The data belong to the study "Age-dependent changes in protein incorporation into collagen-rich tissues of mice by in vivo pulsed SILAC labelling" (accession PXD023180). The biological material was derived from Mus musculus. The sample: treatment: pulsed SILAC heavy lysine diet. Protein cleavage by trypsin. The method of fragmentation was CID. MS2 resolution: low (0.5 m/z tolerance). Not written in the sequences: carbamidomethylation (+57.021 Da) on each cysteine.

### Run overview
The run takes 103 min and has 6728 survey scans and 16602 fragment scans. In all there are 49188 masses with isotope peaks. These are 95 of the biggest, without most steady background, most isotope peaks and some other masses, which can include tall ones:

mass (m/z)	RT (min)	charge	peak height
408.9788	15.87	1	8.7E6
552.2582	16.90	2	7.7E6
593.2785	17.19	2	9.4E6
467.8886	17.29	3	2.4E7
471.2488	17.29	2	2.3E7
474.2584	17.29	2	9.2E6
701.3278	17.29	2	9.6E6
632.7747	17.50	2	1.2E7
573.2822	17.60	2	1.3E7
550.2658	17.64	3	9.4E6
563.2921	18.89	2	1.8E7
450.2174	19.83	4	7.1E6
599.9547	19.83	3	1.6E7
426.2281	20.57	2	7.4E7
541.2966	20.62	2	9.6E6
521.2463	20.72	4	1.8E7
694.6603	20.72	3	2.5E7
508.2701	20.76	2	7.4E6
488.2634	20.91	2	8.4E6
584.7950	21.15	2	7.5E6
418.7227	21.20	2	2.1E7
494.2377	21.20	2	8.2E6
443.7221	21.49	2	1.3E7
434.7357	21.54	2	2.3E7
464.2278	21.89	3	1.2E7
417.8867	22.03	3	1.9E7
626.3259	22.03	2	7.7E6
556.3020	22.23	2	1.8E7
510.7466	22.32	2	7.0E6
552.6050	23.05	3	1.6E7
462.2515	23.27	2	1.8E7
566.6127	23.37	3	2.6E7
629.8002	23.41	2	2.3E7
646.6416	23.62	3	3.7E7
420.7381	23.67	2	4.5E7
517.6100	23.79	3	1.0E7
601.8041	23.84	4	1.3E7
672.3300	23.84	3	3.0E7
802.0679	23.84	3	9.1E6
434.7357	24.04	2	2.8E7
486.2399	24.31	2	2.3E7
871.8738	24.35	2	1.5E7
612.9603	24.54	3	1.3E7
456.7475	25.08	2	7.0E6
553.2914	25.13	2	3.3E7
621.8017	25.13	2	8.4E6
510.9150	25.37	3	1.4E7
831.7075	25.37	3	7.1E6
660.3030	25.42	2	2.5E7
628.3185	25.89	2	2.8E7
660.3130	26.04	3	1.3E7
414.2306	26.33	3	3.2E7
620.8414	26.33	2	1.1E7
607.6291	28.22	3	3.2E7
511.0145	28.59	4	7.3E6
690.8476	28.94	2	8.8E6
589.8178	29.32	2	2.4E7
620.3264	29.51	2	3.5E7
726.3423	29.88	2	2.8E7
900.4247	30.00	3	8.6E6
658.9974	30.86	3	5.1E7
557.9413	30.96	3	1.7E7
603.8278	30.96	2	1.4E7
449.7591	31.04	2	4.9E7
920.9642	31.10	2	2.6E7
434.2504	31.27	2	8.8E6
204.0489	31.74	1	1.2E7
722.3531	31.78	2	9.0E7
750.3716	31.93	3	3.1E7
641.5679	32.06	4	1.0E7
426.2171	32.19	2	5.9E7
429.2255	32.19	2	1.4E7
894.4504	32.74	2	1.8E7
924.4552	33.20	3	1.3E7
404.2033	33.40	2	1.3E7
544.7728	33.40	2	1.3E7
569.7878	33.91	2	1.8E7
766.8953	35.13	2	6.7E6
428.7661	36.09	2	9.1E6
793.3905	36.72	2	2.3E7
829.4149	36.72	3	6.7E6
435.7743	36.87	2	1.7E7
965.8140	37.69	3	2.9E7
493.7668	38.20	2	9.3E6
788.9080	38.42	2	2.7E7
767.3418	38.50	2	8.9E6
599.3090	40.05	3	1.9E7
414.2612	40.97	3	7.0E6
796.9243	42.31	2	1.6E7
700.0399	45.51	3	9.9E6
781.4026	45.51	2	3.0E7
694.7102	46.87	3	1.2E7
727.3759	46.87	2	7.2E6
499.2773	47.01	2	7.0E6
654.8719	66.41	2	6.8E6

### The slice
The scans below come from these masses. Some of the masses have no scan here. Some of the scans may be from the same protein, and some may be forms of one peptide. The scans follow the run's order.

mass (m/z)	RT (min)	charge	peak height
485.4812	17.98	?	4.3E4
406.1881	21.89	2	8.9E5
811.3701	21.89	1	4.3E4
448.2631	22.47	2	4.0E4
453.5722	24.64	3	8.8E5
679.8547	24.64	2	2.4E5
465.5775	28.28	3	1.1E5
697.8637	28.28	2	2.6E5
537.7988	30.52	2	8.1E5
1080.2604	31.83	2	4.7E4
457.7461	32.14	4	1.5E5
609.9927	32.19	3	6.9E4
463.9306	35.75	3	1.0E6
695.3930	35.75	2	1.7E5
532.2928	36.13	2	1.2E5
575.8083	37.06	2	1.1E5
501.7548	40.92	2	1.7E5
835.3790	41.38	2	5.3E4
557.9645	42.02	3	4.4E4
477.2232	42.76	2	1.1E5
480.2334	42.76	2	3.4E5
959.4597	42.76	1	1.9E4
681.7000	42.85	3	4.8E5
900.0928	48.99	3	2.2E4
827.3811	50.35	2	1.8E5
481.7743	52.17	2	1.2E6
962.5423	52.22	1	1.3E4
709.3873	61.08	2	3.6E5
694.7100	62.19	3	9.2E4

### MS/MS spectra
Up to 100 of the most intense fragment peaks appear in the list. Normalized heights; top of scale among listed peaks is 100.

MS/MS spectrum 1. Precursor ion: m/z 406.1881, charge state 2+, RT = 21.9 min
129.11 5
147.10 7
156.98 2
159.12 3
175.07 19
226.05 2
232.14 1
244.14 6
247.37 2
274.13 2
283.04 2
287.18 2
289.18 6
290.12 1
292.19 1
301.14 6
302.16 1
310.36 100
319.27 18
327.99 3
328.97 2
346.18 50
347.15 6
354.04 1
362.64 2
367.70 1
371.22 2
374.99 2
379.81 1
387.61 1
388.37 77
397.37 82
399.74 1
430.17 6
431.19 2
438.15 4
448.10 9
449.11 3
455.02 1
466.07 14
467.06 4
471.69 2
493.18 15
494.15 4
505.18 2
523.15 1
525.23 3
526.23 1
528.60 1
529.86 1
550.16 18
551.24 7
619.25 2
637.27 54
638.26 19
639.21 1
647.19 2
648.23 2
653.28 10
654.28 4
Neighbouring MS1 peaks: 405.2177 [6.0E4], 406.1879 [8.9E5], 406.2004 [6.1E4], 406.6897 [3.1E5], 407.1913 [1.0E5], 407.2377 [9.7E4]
Matched peaks:
147.10 a2
175.07 b2 or y1
244.14 b3-H2O
289.18 y3
301.14 b4-H2O
310.36 y7-H2O^2+
319.27 y7^2+ or b4
346.18 y4
362.64 y8^2+
397.37 p-H2O^2+
438.15 a5
448.10 b5-H2O
449.11 b5-H2O isotope
466.07 b5
467.06 b5 isotope
493.18 y5
494.15 y5 isotope
550.16 y6
551.24 y6 isotope
637.27 y7
638.26 y7 isotope
Assignment: SSSGFGGGR
Est. probability: 0.99

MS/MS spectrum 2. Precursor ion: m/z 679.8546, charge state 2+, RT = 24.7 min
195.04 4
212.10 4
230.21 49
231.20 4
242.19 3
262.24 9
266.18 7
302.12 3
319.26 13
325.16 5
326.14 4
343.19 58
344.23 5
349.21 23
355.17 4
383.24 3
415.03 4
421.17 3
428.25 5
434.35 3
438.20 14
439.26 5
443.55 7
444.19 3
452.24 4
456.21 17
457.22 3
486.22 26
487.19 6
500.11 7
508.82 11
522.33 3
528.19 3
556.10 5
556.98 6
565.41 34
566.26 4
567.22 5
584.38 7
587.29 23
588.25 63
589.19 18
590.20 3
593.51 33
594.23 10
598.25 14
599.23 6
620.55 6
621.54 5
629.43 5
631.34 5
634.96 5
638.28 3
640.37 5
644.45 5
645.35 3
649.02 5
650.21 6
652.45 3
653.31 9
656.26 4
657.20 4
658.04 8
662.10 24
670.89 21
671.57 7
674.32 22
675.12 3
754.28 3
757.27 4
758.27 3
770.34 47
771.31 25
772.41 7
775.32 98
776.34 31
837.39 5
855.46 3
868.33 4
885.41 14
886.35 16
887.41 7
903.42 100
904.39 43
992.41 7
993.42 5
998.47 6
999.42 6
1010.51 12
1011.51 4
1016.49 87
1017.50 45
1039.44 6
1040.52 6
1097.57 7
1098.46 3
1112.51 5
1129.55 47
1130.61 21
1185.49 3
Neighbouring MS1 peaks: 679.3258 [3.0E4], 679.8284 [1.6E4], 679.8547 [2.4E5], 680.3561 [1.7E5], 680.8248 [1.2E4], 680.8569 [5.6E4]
Matched peaks:
212.10 b2-H2O
230.21 b2
262.24 y2
325.16 b3-H2O
343.19 b3
349.21 y3
428.25 a4
438.20 b4-H2O
456.21 b4
457.22 b4 isotope
486.22 y4
487.19 y4 isotope
508.82 y9^2+
565.41 y10^2+
567.22 b5-NH3
584.38 b5
587.29 y5
656.26 y6-H2O
670.89 p-H2O^2+
674.32 y6
757.27 y7-H2O
775.32 y7
776.34 y7 isotope
855.46 b8-H2O
885.41 y8-H2O
886.35 y8-NH3
887.41 y8-NH3 isotope
903.42 y8
904.39 y8 isotope
998.47 y9-H2O
1010.51 b9
1011.51 b9 isotope
1016.49 y9
1017.50 y9 isotope
1097.57 b10
1098.46 b10 isotope
1112.51 y10-NH3
1129.55 y10
1130.61 y10 isotope
Assignment: TQILQTSTHSSR
Est. probability: 0.99

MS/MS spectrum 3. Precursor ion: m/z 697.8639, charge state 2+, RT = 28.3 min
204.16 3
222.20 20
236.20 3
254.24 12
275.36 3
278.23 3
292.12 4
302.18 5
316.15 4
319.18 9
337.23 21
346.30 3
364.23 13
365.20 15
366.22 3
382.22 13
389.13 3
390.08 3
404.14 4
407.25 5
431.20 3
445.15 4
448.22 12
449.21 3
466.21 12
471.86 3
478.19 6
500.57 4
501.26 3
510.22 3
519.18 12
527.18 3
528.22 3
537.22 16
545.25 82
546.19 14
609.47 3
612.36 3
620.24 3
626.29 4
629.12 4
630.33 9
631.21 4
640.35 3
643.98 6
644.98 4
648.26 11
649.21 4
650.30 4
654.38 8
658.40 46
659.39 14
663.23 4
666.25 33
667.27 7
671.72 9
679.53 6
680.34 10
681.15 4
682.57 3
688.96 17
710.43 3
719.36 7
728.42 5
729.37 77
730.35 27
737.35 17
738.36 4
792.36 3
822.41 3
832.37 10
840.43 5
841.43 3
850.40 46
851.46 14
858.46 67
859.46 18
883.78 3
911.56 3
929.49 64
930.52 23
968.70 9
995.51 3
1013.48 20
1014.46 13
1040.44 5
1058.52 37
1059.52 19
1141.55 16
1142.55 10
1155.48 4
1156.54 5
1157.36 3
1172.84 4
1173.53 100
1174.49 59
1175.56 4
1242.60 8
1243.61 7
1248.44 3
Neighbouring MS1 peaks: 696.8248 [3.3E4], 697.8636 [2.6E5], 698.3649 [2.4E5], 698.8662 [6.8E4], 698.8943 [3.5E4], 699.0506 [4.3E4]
Matched peaks:
204.16 b2-H2O
222.20 b2
236.20 y2-H2O
254.24 y2
319.18 b3-H2O
337.23 b3
364.23 y3-H2O
365.20 y3-NH3 or y6^2+
382.22 y3
448.22 b4-H2O
466.21 b4
519.18 b5-H2O
537.22 b5
545.25 y4
546.19 y4 isotope
640.35 y5-H2O
648.26 b6-H2O
654.38 y11^2+
658.40 y5
659.39 y5 isotope
666.25 b6
667.27 b6 isotope
688.96 p-H2O^2+
719.36 b7-H2O
729.37 y6
730.35 y6 isotope
737.35 b7
738.36 b7 isotope
822.41 a8
832.37 b8-H2O
840.43 y7-H2O
850.40 b8
851.46 b8 isotope
858.46 y7
859.46 y7 isotope
911.56 y8-H2O
929.49 y8
930.52 y8 isotope
995.51 b9-H2O
1013.48 b9
1014.46 b9 isotope
1040.44 y9-H2O
1058.52 y9
1059.52 y9 isotope
1141.55 b10
1142.55 b10 isotope
1155.48 y10-H2O
1156.54 y10-NH3
1157.36 y10-NH3 isotope
1173.53 y10
1174.49 y10 isotope
1242.60 b11
1243.61 b11 isotope
Assignment: SK(+6)DEAEALYQTK(+6)
Est. probability: 0.99

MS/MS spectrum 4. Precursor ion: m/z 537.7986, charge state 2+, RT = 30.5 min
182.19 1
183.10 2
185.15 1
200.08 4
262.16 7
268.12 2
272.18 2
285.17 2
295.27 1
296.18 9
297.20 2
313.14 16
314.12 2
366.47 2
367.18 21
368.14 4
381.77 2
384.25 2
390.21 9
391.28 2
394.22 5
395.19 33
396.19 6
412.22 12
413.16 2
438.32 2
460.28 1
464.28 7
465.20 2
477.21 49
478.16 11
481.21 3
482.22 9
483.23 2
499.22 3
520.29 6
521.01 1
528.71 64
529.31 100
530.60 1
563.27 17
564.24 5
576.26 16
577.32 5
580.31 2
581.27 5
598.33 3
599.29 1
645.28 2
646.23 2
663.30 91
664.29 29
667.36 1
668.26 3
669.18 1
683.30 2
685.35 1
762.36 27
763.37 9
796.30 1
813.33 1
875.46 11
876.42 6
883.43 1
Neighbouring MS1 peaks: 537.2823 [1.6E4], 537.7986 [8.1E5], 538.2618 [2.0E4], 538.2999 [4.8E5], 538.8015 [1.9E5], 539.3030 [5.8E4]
Matched peaks:
200.08 b2
262.16 y2
296.18 b3-NH3
313.14 b3
381.77 y7^2+
384.25 a4
390.21 y3
391.28 y3 isotope
394.22 b4-H2O
395.19 b4-NH3
396.19 b4-NH3 isotope
412.22 b4
413.16 b4 isotope
477.21 y4
478.16 y4 isotope
481.21 b5-H2O
482.22 b5-NH3
483.23 b5-NH3 isotope
499.22 b5
528.71 p-H2O^2+
576.26 y5
577.32 y5 isotope
580.31 b6-H2O
581.27 b6-NH3
598.33 b6
599.29 b6 isotope
663.30 y6
664.29 y6 isotope
668.26 b7-NH3
669.18 b7-NH3 isotope
762.36 y7
763.37 y7 isotope
875.46 y8
876.42 y8 isotope
Assignment: QALVSVSQSR
Est. probability: 0.99

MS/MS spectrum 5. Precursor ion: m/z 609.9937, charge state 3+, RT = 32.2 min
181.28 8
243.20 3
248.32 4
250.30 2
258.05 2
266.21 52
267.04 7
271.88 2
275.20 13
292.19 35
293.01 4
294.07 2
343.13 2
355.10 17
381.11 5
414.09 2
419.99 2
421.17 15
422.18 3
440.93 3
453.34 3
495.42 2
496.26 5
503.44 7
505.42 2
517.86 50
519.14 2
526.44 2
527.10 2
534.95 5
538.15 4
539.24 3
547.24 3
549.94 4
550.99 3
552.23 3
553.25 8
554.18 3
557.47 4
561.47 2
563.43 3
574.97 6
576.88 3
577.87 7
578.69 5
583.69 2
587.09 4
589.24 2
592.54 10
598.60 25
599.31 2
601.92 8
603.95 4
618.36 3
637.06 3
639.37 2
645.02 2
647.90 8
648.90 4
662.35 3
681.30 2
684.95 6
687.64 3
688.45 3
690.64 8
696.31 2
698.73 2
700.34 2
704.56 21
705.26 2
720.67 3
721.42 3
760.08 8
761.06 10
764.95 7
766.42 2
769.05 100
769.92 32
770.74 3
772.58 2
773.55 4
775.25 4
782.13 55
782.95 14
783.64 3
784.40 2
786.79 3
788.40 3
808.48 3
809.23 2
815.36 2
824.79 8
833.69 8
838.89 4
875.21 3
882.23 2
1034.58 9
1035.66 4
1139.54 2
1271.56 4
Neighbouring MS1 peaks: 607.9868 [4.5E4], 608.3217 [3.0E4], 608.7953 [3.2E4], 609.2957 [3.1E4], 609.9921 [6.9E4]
Matched peaks:
266.21 y2
275.20 b2-NH3
292.19 b2
421.17 b3
422.18 b3 isotope
496.26 y4
553.25 y5
554.18 y5 isotope
647.90 y12^2+
662.35 b5
704.56 y13^2+
769.05 y14^2+
782.13 b14^2+
Assignment: YQELQITAGK(+6)HGDDLK(+6)
Est. probability: 0.99

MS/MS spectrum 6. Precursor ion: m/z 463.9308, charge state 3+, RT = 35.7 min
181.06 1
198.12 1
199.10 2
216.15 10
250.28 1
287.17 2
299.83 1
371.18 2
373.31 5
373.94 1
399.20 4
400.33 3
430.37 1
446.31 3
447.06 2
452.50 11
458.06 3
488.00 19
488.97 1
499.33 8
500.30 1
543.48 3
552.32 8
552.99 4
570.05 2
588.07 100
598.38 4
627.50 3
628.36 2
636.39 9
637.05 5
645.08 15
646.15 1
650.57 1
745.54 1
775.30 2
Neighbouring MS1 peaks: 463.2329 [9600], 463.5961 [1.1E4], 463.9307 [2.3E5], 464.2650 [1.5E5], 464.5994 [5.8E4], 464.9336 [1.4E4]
Matched peaks:
199.10 b2-NH3
216.15 b2
373.31 y6^2+
399.20 b4-NH3
446.31 b8^2+
458.06 p-H2O^3+
488.00 y8^2+
499.33 y4
500.30 y4 isotope
552.32 y9^2+ or b10^2+
588.07 y10^2+
598.38 y5
645.08 y11^2+ or b6
Assignment: TNAENDFVVLK(+6)K(+6)
Est. probability: 0.99

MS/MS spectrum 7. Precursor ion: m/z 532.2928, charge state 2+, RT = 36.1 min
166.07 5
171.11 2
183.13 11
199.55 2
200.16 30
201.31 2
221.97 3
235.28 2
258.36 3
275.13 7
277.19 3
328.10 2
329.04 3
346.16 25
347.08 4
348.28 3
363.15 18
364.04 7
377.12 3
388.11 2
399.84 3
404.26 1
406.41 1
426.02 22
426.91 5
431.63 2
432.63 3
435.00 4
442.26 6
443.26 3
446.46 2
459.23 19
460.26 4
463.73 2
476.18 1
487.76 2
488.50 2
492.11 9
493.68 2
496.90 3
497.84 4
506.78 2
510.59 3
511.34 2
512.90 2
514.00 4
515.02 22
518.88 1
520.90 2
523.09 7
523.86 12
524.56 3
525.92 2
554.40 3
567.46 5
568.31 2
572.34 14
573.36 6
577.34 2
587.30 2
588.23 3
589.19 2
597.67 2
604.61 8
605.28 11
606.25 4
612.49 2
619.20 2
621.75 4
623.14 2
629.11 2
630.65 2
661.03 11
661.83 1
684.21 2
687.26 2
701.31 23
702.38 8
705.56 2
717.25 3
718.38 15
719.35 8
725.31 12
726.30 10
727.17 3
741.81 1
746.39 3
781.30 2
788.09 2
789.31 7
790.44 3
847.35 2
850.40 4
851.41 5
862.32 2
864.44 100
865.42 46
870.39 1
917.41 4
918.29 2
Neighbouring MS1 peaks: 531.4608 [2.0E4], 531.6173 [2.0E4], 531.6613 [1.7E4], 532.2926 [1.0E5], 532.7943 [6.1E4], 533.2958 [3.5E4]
Matched peaks:
183.13 b2-NH3
200.16 b2
275.13 y2
346.16 y3
363.15 b3
442.26 y4-NH3
459.23 y4
460.26 y4 isotope
492.11 b4
572.34 y5
573.36 y5 isotope
588.23 b5-NH3
605.28 b5
606.25 b5 isotope
701.31 y6 or b6-NH3
718.38 b6
719.35 b6 isotope
789.31 b7
790.44 b7 isotope
864.44 y7
865.42 y7 isotope
917.41 b8
918.29 b8 isotope
Assignment: AQYELIAQK
Est. probability: 0.50
Other contenders: AQYEIIAQK, probability 0.50
I/L variants: identical fragment masses.

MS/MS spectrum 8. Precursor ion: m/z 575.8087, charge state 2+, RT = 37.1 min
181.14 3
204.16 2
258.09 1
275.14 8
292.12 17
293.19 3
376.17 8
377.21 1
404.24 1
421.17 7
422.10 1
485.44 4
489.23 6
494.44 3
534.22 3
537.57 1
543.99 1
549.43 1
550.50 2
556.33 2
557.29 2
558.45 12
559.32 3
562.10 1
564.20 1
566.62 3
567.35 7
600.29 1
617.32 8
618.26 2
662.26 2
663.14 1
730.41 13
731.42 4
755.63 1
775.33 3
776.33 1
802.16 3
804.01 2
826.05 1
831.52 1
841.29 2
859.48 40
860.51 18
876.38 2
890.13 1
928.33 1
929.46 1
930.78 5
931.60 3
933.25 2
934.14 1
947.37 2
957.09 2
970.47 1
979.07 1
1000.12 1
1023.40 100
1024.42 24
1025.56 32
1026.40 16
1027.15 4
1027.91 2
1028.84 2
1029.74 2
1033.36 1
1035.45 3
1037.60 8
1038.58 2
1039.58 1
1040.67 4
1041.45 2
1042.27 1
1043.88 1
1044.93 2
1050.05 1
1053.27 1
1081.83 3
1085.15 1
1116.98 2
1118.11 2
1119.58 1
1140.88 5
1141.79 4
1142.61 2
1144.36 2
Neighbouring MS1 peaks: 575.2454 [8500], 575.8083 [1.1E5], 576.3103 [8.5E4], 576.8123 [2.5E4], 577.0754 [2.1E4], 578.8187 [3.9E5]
Relative to scan 5, the neutral mass is about 677.36 Da lighter. Recurring here: that scan's b2, b3 and b5.
Matched peaks:
275.14 y3
292.12 b2
376.17 y4
377.21 y4 isotope
421.17 b3
422.10 b3 isotope
489.23 y5
494.44 y9^2+
534.22 b4
617.32 y6
618.26 y6 isotope
662.26 b5
663.14 b5 isotope
730.41 y7
731.42 y7 isotope
775.33 b6
776.33 b6 isotope
859.48 y8
860.51 y8 isotope
876.38 b7
Assignment: YQELQITAGK
Est. probability: 0.99

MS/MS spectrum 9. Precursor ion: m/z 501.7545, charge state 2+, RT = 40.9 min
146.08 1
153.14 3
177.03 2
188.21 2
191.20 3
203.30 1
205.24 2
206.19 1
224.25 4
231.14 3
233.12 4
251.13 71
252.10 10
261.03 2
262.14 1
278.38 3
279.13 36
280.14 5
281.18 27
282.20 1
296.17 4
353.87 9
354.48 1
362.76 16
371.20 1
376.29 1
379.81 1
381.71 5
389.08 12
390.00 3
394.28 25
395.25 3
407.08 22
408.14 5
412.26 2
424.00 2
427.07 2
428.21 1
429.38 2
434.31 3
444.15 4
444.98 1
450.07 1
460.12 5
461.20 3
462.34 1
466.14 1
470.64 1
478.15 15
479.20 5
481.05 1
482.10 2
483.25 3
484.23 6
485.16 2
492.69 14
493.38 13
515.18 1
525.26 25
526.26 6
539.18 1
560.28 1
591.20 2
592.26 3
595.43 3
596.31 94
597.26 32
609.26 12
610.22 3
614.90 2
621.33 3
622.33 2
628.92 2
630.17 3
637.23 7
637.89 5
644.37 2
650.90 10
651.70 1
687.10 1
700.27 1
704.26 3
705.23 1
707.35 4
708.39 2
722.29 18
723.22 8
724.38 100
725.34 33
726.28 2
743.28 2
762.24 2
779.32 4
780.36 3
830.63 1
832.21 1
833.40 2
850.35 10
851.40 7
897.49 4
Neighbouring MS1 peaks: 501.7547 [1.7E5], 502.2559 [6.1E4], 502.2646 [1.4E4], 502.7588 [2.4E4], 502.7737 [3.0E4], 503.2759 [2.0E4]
Matched peaks:
153.14 y1
224.25 y2
251.13 a2
261.03 b2-H2O
279.13 b2
281.18 y3
362.76 y7^2+
389.08 b3-H2O
394.28 y4
395.25 y4 isotope
407.08 b3
408.14 b3 isotope
460.12 b4-H2O
478.15 b4
479.20 b4 isotope
492.69 p-H2O^2+
525.26 y5
526.26 y5 isotope
592.26 b5-NH3
596.31 y6
597.26 y6 isotope
609.26 b5
610.22 b5 isotope
704.26 b6-H2O
707.35 y7-NH3
708.39 y7-NH3 isotope
722.29 b6
723.22 b6 isotope
724.38 y7
725.34 y7 isotope
762.24 b7-NH3
779.32 b7
850.35 b8
Assignment: DYQAMLGAK(+6)
Est. probability: 0.99

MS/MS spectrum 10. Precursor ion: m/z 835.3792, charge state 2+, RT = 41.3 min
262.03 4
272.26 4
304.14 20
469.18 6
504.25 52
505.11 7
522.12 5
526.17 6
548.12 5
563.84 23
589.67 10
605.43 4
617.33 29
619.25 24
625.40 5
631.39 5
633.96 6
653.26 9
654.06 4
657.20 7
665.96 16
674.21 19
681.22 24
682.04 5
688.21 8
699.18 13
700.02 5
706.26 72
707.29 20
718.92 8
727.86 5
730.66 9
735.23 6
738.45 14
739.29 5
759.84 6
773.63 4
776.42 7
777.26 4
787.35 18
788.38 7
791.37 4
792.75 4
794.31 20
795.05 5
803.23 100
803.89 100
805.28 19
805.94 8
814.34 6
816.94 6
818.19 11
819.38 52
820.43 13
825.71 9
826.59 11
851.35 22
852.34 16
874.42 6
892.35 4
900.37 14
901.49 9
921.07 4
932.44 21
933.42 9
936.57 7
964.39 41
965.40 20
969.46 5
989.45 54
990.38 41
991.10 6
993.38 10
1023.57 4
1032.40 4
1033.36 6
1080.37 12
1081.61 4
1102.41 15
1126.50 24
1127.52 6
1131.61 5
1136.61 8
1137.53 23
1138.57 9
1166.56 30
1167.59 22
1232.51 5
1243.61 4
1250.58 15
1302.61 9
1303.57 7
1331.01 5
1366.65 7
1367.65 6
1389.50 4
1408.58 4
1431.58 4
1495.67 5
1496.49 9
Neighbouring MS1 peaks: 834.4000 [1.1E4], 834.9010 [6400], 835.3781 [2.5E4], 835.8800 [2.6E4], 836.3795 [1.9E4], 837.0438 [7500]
Matched peaks:
304.14 y2
504.25 y4
505.11 y4 isotope
526.17 b5-H2O
563.84 y10^2+
619.25 y5
653.26 a6
665.96 y12^2+
681.22 b6
682.04 b6 isotope
688.21 y6-H2O
706.26 y6
707.29 y6 isotope
819.38 y7
820.43 y7 isotope
826.59 p-H2O^2+
851.35 b8
932.44 y8
933.42 y8 isotope
964.39 b9
965.40 b9 isotope
989.45 y9
990.38 y9 isotope
1033.36 b10-H2O
1126.50 y10
1127.52 y10 isotope
1166.56 b11
1167.59 b11 isotope
1366.65 b13
1367.65 b13 isotope
1495.67 b14
Assignment: (pyro)-QVEGM(ox)HGLISDAEER
Est. probability: 0.99

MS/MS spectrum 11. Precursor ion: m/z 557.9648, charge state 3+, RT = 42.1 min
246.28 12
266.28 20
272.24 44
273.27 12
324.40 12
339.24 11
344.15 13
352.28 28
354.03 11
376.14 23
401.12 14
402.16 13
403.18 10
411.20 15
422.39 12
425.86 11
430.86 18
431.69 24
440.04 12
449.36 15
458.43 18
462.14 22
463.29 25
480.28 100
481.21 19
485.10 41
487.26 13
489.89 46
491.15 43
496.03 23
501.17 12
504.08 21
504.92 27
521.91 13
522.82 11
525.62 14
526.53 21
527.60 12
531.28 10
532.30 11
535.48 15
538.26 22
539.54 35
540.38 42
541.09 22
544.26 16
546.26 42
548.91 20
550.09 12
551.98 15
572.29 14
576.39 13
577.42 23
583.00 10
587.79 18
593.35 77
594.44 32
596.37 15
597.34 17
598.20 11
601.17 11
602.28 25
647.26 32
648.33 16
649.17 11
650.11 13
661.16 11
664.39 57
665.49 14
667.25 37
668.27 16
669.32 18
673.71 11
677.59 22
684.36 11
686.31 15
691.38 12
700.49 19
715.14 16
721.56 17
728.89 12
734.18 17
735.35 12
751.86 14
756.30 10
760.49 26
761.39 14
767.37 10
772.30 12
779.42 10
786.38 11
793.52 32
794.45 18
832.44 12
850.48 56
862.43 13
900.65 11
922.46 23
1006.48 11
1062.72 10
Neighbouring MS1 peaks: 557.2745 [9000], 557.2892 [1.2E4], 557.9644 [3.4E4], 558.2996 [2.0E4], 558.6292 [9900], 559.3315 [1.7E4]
Matched peaks:
352.28 y3
463.29 y4-NH3
480.28 y4
481.21 y4 isotope
487.26 b4-NH3
504.92 b8^2+
540.38 b9^2+
593.35 y5
594.44 y5 isotope
602.28 b5-NH3
664.39 y6
665.49 y6 isotope
760.49 b13^2+
793.52 y7
794.45 y7 isotope
922.46 y8
Assignment: QK(+6)LQDMEEALQQAK(+6)
Est. probability: 0.99

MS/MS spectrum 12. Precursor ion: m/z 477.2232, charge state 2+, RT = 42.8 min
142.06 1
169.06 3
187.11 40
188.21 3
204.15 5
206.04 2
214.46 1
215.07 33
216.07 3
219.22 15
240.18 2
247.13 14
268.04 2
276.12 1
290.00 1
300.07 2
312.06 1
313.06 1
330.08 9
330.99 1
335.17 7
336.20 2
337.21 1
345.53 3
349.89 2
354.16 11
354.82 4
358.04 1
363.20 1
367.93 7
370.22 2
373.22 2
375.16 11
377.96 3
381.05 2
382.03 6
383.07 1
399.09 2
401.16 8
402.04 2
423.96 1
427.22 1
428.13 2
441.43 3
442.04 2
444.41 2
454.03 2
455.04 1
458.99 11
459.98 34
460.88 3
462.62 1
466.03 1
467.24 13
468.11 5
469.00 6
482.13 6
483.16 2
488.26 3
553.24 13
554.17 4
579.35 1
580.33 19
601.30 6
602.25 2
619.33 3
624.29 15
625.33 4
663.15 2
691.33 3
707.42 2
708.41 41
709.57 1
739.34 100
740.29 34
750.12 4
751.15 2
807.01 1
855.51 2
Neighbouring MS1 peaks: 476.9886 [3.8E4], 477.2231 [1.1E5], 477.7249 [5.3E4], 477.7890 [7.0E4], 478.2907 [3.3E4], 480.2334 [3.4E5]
Matched peaks:
187.11 a2
204.15 y2
215.07 b2
330.08 b3
335.17 y3
401.16 b4
402.04 b4 isotope
482.13 y4
483.16 y4 isotope
553.24 y5
554.17 y5 isotope
601.30 b6-H2O
602.25 b6-H2O isotope
619.33 b6
624.29 y6
625.33 y6 isotope
739.34 y7
740.29 y7 isotope
Assignment: DVDAAFMGK
Est. probability: 0.99

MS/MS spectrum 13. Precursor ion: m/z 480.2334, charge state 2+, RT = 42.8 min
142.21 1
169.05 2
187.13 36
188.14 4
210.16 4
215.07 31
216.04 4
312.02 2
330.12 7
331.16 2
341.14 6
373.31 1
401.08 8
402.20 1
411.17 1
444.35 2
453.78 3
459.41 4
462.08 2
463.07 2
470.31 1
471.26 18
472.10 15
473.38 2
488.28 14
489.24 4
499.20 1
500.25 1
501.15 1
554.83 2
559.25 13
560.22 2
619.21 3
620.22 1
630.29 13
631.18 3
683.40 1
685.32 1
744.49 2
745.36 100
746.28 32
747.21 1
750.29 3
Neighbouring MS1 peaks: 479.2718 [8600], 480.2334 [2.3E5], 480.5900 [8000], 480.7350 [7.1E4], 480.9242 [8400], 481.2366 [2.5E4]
Against scan 12, this peptide measures about 6.02 Da heavier. The peaks in common include scan 12's b2, b3, b4 and b6. Moved by the same mass: that scan's y2 to 210.16, y3 to 341.14, y4 to 488.28, y5 to 559.25, y6 to 630.29.
Matched peaks:
187.13 a2
210.16 y2
215.07 b2
330.12 b3
341.14 y3
401.08 b4
402.20 b4 isotope
471.26 p-H2O^2+
488.28 y4
489.24 y4 isotope
559.25 y5
560.22 y5 isotope
619.21 b6
620.22 b6 isotope
630.29 y6
631.18 y6 isotope
745.36 y7
746.28 y7 isotope
750.29 b7
Assignment: DVDAAFMGK(+6)
Est. probability: 0.99

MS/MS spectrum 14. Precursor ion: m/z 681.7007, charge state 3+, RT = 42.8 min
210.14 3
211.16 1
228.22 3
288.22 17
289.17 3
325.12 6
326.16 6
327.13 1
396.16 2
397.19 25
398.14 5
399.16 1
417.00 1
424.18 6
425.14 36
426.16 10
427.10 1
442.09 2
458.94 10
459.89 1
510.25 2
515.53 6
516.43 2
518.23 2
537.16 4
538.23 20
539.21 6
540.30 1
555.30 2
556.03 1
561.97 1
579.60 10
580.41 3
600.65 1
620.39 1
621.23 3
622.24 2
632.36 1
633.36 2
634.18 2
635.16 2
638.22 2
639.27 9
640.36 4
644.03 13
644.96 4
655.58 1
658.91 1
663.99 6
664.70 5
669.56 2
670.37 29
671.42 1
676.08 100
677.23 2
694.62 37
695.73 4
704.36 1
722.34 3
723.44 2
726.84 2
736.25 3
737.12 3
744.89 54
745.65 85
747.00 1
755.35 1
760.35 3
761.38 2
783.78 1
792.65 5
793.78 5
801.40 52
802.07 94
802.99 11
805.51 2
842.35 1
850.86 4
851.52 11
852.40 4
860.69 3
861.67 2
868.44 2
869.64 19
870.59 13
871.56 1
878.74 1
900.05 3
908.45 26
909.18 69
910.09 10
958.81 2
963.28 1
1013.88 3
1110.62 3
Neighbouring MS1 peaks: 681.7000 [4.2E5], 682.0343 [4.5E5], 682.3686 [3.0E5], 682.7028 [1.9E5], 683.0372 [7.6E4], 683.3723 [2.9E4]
Matched peaks:
210.14 b2-H2O
228.22 b2
288.22 y2
325.12 b3-H2O
425.14 b4-NH3
426.16 b4-NH3 isotope
442.09 b4
458.94 y7^2+
515.53 y8^2+
538.23 b5-NH3
539.21 b5-NH3 isotope
555.30 b5
579.60 y9^2+
639.27 y16^3+ or b6-NH3
644.03 y10^2+
676.08 p-H2O^3+
694.62 y11^2+
744.89 y12^2+
760.35 y6
761.38 y6 isotope
801.40 y13^2+
869.64 b15-H2O^2+
908.45 y15^2+
Assignment: QVDVLTTEQLRQNTEIR
Est. probability: 0.99

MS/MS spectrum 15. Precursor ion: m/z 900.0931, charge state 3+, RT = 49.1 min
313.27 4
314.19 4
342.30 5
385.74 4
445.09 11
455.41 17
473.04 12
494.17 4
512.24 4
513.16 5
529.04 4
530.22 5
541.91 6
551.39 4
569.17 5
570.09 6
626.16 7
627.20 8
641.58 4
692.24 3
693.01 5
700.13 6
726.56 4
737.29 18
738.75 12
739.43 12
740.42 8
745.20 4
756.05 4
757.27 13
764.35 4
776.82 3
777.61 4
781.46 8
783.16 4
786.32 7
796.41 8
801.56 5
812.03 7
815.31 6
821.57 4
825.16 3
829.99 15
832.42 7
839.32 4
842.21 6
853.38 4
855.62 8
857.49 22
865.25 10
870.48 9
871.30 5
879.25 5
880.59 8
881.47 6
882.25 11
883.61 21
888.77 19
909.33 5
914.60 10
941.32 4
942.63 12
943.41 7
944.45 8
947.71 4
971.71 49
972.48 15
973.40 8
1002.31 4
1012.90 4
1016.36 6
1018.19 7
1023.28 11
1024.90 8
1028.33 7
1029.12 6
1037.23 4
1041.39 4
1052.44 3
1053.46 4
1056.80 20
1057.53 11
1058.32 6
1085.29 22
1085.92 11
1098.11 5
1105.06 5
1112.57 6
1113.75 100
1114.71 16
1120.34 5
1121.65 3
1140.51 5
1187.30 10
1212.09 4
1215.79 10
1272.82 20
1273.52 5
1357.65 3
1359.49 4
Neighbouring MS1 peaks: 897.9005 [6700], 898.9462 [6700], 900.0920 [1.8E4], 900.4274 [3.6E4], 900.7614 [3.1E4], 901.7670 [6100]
Matched peaks:
445.09 a6
473.04 b6
530.22 b7
626.16 b9-H2O
737.29 y9
739.43 b10-H2O
757.27 b10
853.38 b12-H2O
870.48 b23-H2O^2+
914.60 y22^2+
941.32 y11
971.71 y24^2+
1041.39 b14
1056.80 y26^2+
1085.29 y27^2+
1112.57 y14
1113.75 y28^2+
1187.30 y29^2+
1215.79 y30^2+
1272.82 y32^2+
Assignment: GPGGGFGGGIGGGIGGGR(me)GFGGGGFGGGYGGGGR
Est. probability: 0.75

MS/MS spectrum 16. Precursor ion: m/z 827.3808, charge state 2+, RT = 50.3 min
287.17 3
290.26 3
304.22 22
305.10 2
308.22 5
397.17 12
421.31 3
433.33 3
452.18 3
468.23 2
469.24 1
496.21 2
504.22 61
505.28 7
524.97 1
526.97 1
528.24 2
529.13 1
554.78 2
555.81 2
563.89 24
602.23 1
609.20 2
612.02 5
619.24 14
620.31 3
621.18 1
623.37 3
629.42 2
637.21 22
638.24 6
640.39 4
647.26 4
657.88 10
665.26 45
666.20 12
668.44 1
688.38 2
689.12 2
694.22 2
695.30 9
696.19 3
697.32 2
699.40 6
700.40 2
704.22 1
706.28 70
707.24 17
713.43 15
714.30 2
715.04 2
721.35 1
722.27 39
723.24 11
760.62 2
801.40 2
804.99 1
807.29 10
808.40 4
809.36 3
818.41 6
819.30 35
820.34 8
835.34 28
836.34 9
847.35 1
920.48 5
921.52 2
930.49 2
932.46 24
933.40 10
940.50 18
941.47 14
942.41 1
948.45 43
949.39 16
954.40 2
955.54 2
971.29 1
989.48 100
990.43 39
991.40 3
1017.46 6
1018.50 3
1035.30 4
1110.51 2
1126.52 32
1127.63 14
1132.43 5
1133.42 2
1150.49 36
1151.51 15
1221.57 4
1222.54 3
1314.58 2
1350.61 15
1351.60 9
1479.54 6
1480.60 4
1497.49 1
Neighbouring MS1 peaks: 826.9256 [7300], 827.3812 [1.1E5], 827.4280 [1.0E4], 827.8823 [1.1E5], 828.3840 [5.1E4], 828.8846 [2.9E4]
Compared with scan 10, the neutral mass is about 16.00 Da lighter. The peaks in common include that scan's y4, y5, y6, y7, y8, y9, y10 and y10^2+. Shifted by that mass: scan 10's b6 to 665.26, b8 to 835.34, b9 to 948.45, b11 to 1150.49, b13 to 1350.61.
Matched peaks:
287.17 y2-NH3
304.22 y2
397.17 b4
433.33 y3
504.22 y4
505.28 y4 isotope
528.24 b5
563.89 y10^2+
619.24 y5
620.31 y5 isotope
629.42 y11^2+
637.21 a6
647.26 b6-H2O
657.88 y12^2+
665.26 b6
666.20 b6 isotope
704.22 b7-H2O
706.28 y6
707.24 y6 isotope
713.43 y13-H2O^2+
722.27 b7
723.24 b7 isotope
819.30 y7
820.34 y7 isotope
835.34 b8
836.34 b8 isotope
920.48 a9
932.46 y8
933.40 y8 isotope
948.45 b9
949.39 b9 isotope
989.48 y9
990.43 y9 isotope
1017.46 b10-H2O
1126.52 y10
1127.63 y10 isotope
1132.43 b11-H2O
1150.49 b11
1151.51 b11 isotope
1221.57 b12
1222.54 b12 isotope
1350.61 b13
1351.60 b13 isotope
1479.54 b14
1480.60 b14 isotope
Assignment: (pyro)-QVEGMHGLISDAEER
Est. probability: 0.99

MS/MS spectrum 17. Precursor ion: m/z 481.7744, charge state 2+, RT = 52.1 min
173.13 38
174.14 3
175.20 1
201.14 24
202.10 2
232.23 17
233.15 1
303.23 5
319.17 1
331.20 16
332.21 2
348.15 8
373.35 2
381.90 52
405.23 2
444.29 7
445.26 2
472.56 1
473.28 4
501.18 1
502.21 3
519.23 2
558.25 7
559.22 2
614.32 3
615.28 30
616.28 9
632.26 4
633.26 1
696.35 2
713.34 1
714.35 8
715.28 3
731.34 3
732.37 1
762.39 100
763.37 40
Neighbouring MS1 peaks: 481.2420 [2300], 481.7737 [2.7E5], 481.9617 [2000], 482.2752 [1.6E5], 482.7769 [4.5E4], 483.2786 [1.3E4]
Matched peaks:
173.13 a2
201.14 b2
232.23 y2
331.20 y3
348.15 b3
381.90 y7^2+
405.23 b4
444.29 y4
445.26 y4 isotope
501.18 b5-H2O
502.21 b5-NH3
519.23 b5
558.25 y5
559.22 y5 isotope
614.32 b6-H2O
615.28 y6
616.28 y6 isotope
632.26 b6
633.26 b6 isotope
713.34 b7-H2O
714.35 b7-NH3
715.28 b7-NH3 isotope
731.34 b7
732.37 b7 isotope
762.39 y7
763.37 y7 isotope
Assignment: SIFGNLVGR
Est. probability: 0.99

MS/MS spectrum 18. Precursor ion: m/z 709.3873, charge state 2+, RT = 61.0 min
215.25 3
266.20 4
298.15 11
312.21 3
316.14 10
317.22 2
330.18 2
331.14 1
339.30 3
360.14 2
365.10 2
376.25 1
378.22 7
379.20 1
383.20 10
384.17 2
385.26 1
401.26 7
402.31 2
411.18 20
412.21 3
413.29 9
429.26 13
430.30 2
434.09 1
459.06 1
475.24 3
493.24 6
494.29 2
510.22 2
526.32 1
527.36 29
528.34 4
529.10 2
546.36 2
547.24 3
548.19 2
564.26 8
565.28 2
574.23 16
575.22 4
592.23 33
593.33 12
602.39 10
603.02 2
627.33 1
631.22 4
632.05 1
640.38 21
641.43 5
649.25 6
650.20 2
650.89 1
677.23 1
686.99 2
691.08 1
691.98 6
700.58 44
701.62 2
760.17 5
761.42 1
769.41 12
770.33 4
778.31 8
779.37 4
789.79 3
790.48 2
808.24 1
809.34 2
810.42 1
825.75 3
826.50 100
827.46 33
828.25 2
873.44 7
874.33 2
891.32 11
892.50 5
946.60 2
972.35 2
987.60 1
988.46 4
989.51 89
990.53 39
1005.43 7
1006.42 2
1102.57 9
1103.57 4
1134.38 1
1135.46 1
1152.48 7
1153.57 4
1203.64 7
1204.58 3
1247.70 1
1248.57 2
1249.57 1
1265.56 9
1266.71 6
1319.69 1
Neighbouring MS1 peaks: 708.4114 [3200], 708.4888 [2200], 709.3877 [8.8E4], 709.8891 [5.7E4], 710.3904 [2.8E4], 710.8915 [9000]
Matched peaks:
266.20 y2
298.15 b3-H2O
316.14 b3
401.26 a4
411.18 b4-H2O
413.29 y3
429.26 b4
430.30 b4 isotope
527.36 y4
528.34 y4 isotope
564.26 a5
574.23 b5-H2O
592.23 b5
593.33 b5 isotope
602.39 y10^2+
631.22 b6-H2O
632.05 b6-H2O isotope
640.38 y5
641.43 y5 isotope
649.25 b6
650.20 b6 isotope
700.58 p-H2O^2+
769.41 y6
770.33 y6 isotope
778.31 b7
779.37 b7 isotope
809.34 y7-NH3
810.42 y7-NH3 isotope
826.50 y7
827.46 y7 isotope
873.44 b8-H2O
874.33 b8-H2O isotope
891.32 b8
892.50 b8 isotope
988.46 b9-NH3
989.51 y8
990.53 y8 isotope
1005.43 b9
1006.42 b9 isotope
1102.57 y9
1103.57 y9 isotope
1152.48 b10
1153.57 b10 isotope
1203.64 y10
1204.58 y10 isotope
1248.57 b11-NH3
1249.57 b11-NH3 isotope
1265.56 b11
1266.71 b11 isotope
Assignment: VDTLYGEINFLK(+6)
Est. probability: 0.99

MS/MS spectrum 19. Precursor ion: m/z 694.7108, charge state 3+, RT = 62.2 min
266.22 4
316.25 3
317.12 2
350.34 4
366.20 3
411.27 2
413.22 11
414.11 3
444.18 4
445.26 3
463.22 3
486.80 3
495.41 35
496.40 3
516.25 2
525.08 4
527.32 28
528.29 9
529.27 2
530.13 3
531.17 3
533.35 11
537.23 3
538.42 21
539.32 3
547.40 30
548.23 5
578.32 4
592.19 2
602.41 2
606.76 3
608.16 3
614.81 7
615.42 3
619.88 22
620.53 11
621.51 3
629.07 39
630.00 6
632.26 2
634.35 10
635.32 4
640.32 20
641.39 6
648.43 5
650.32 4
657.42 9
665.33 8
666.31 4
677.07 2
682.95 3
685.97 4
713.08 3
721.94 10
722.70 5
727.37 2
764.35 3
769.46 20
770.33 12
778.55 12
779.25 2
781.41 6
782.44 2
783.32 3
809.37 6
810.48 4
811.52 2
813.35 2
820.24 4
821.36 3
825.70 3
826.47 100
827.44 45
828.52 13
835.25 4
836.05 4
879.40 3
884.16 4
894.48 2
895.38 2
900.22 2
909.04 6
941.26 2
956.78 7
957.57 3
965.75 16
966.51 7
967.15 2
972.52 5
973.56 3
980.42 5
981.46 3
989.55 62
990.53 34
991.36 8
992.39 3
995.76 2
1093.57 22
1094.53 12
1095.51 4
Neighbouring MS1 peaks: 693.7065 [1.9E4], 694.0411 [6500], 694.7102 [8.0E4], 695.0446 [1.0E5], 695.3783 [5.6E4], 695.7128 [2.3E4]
Against scan 18, this peptide measures about 664.35 Da heavier. The peaks in common include scan 18's y2, y3, y4, y5, y6, y7 and y8. Moved by the same mass: scan 18's b3 to 980.42 (b9 here), b4 to 1093.57 (b10 here).
Matched peaks:
266.22 y2
413.22 y3
414.11 y3 isotope
444.18 b4
495.41 y8^2+
527.32 y4
528.29 y4 isotope
531.17 b5
538.42 b10-H2O^2+
547.40 b10^2+
619.88 b11-H2O^2+
629.07 b11^2+
640.32 y5
641.39 y5 isotope
657.42 b12^2+
665.33 b6
666.31 b6 isotope
721.94 b13^2+
764.35 b7
769.46 y6
770.33 y6 isotope
778.55 b14^2+
826.47 y7
827.44 y7 isotope
879.40 b8
965.75 b17^2+
980.42 b9
981.46 b9 isotope
989.55 y8
990.53 y8 isotope
1093.57 b10
1094.53 b10 isotope
Assignment: SDLQSK(+6)VDTLYGEINFLK(+6)
Est. probability: 0.99

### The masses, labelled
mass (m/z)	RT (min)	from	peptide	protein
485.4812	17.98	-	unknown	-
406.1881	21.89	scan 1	SSSGFGGGR	Krt77 (or a close relative)
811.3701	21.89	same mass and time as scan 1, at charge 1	SSSGFGGGR	Krt77 (or a close relative)
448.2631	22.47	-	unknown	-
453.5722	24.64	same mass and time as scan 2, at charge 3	TQILQTSTHSSR	Krt77 (or a close relative)
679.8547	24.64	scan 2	TQILQTSTHSSR	Krt77 (or a close relative)
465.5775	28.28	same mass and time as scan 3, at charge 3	SK(+6)DEAEALYQTK(+6)	Krt77 (or a close relative)
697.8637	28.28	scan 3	SK(+6)DEAEALYQTK(+6)	Krt77 (or a close relative)
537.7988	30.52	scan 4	QALVSVSQSR	Krt77 (or a close relative)
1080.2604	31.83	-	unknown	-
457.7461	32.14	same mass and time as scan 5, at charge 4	YQELQITAGK(+6)HGDDLK(+6)	Krt77 (or a close relative)
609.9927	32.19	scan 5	YQELQITAGK(+6)HGDDLK(+6)	Krt77 (or a close relative)
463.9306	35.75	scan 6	TNAENDFVVLK(+6)K(+6)	Krt77 (or a close relative)
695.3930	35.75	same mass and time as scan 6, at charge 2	TNAENDFVVLK(+6)K(+6)	Krt77 (or a close relative)
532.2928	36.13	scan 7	AQYELIAQK (I or L uncertain)	Krt77 (or a close relative)
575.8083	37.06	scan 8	YQELQITAGK	Krt77 (or a close relative)
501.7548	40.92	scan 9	DYQAMLGAK(+6)	Krt77 (or a close relative)
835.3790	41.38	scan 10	(pyro)-QVEGM(ox)HGLISDAEER	Krt77 (or a close relative)
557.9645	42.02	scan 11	QK(+6)LQDMEEALQQAK(+6)	Krt77 (or a close relative)
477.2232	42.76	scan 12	DVDAAFMGK	Krt77 (or a close relative)
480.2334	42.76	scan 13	DVDAAFMGK(+6)	Krt77 (or a close relative)
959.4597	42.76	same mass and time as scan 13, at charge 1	DVDAAFMGK(+6)	Krt77 (or a close relative)
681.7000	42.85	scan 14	QVDVLTTEQLRQNTEIR	Krt77 (or a close relative)
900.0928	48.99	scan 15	GPGGGFGGGIGGGIGGGR(me)GFGGGGFGGGYGGGGR (uncertain)	Krt77 (or a close relative), if the peptide is right
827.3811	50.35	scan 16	(pyro)-QVEGMHGLISDAEER	Krt77 (or a close relative)
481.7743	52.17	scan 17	SIFGNLVGR	Krt77 (or a close relative)
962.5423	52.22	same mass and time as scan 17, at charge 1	SIFGNLVGR	Krt77 (or a close relative)
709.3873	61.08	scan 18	VDTLYGEINFLK(+6)	Krt77 (or a close relative)
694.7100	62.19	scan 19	SDLQSK(+6)VDTLYGEINFLK(+6)	Krt77 (or a close relative)

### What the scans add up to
- Scans 1, 2, 3, 4, 5, 6, 7, 8, 9, 10, 11, 12, 13, 14, 16, 17, 18 and 19: 16 peptides of Keratin, type II cytoskeletal 1b (Krt77, Q6IFZ6). These scans cover residues 23-41, 64-72, 228-244, 265-303, 343-379, 405-419, 429-442, 451-459 and 556-567 of its 572 residues. 1 of the peptides could also come from a close relative. Scan 15 may belong here too.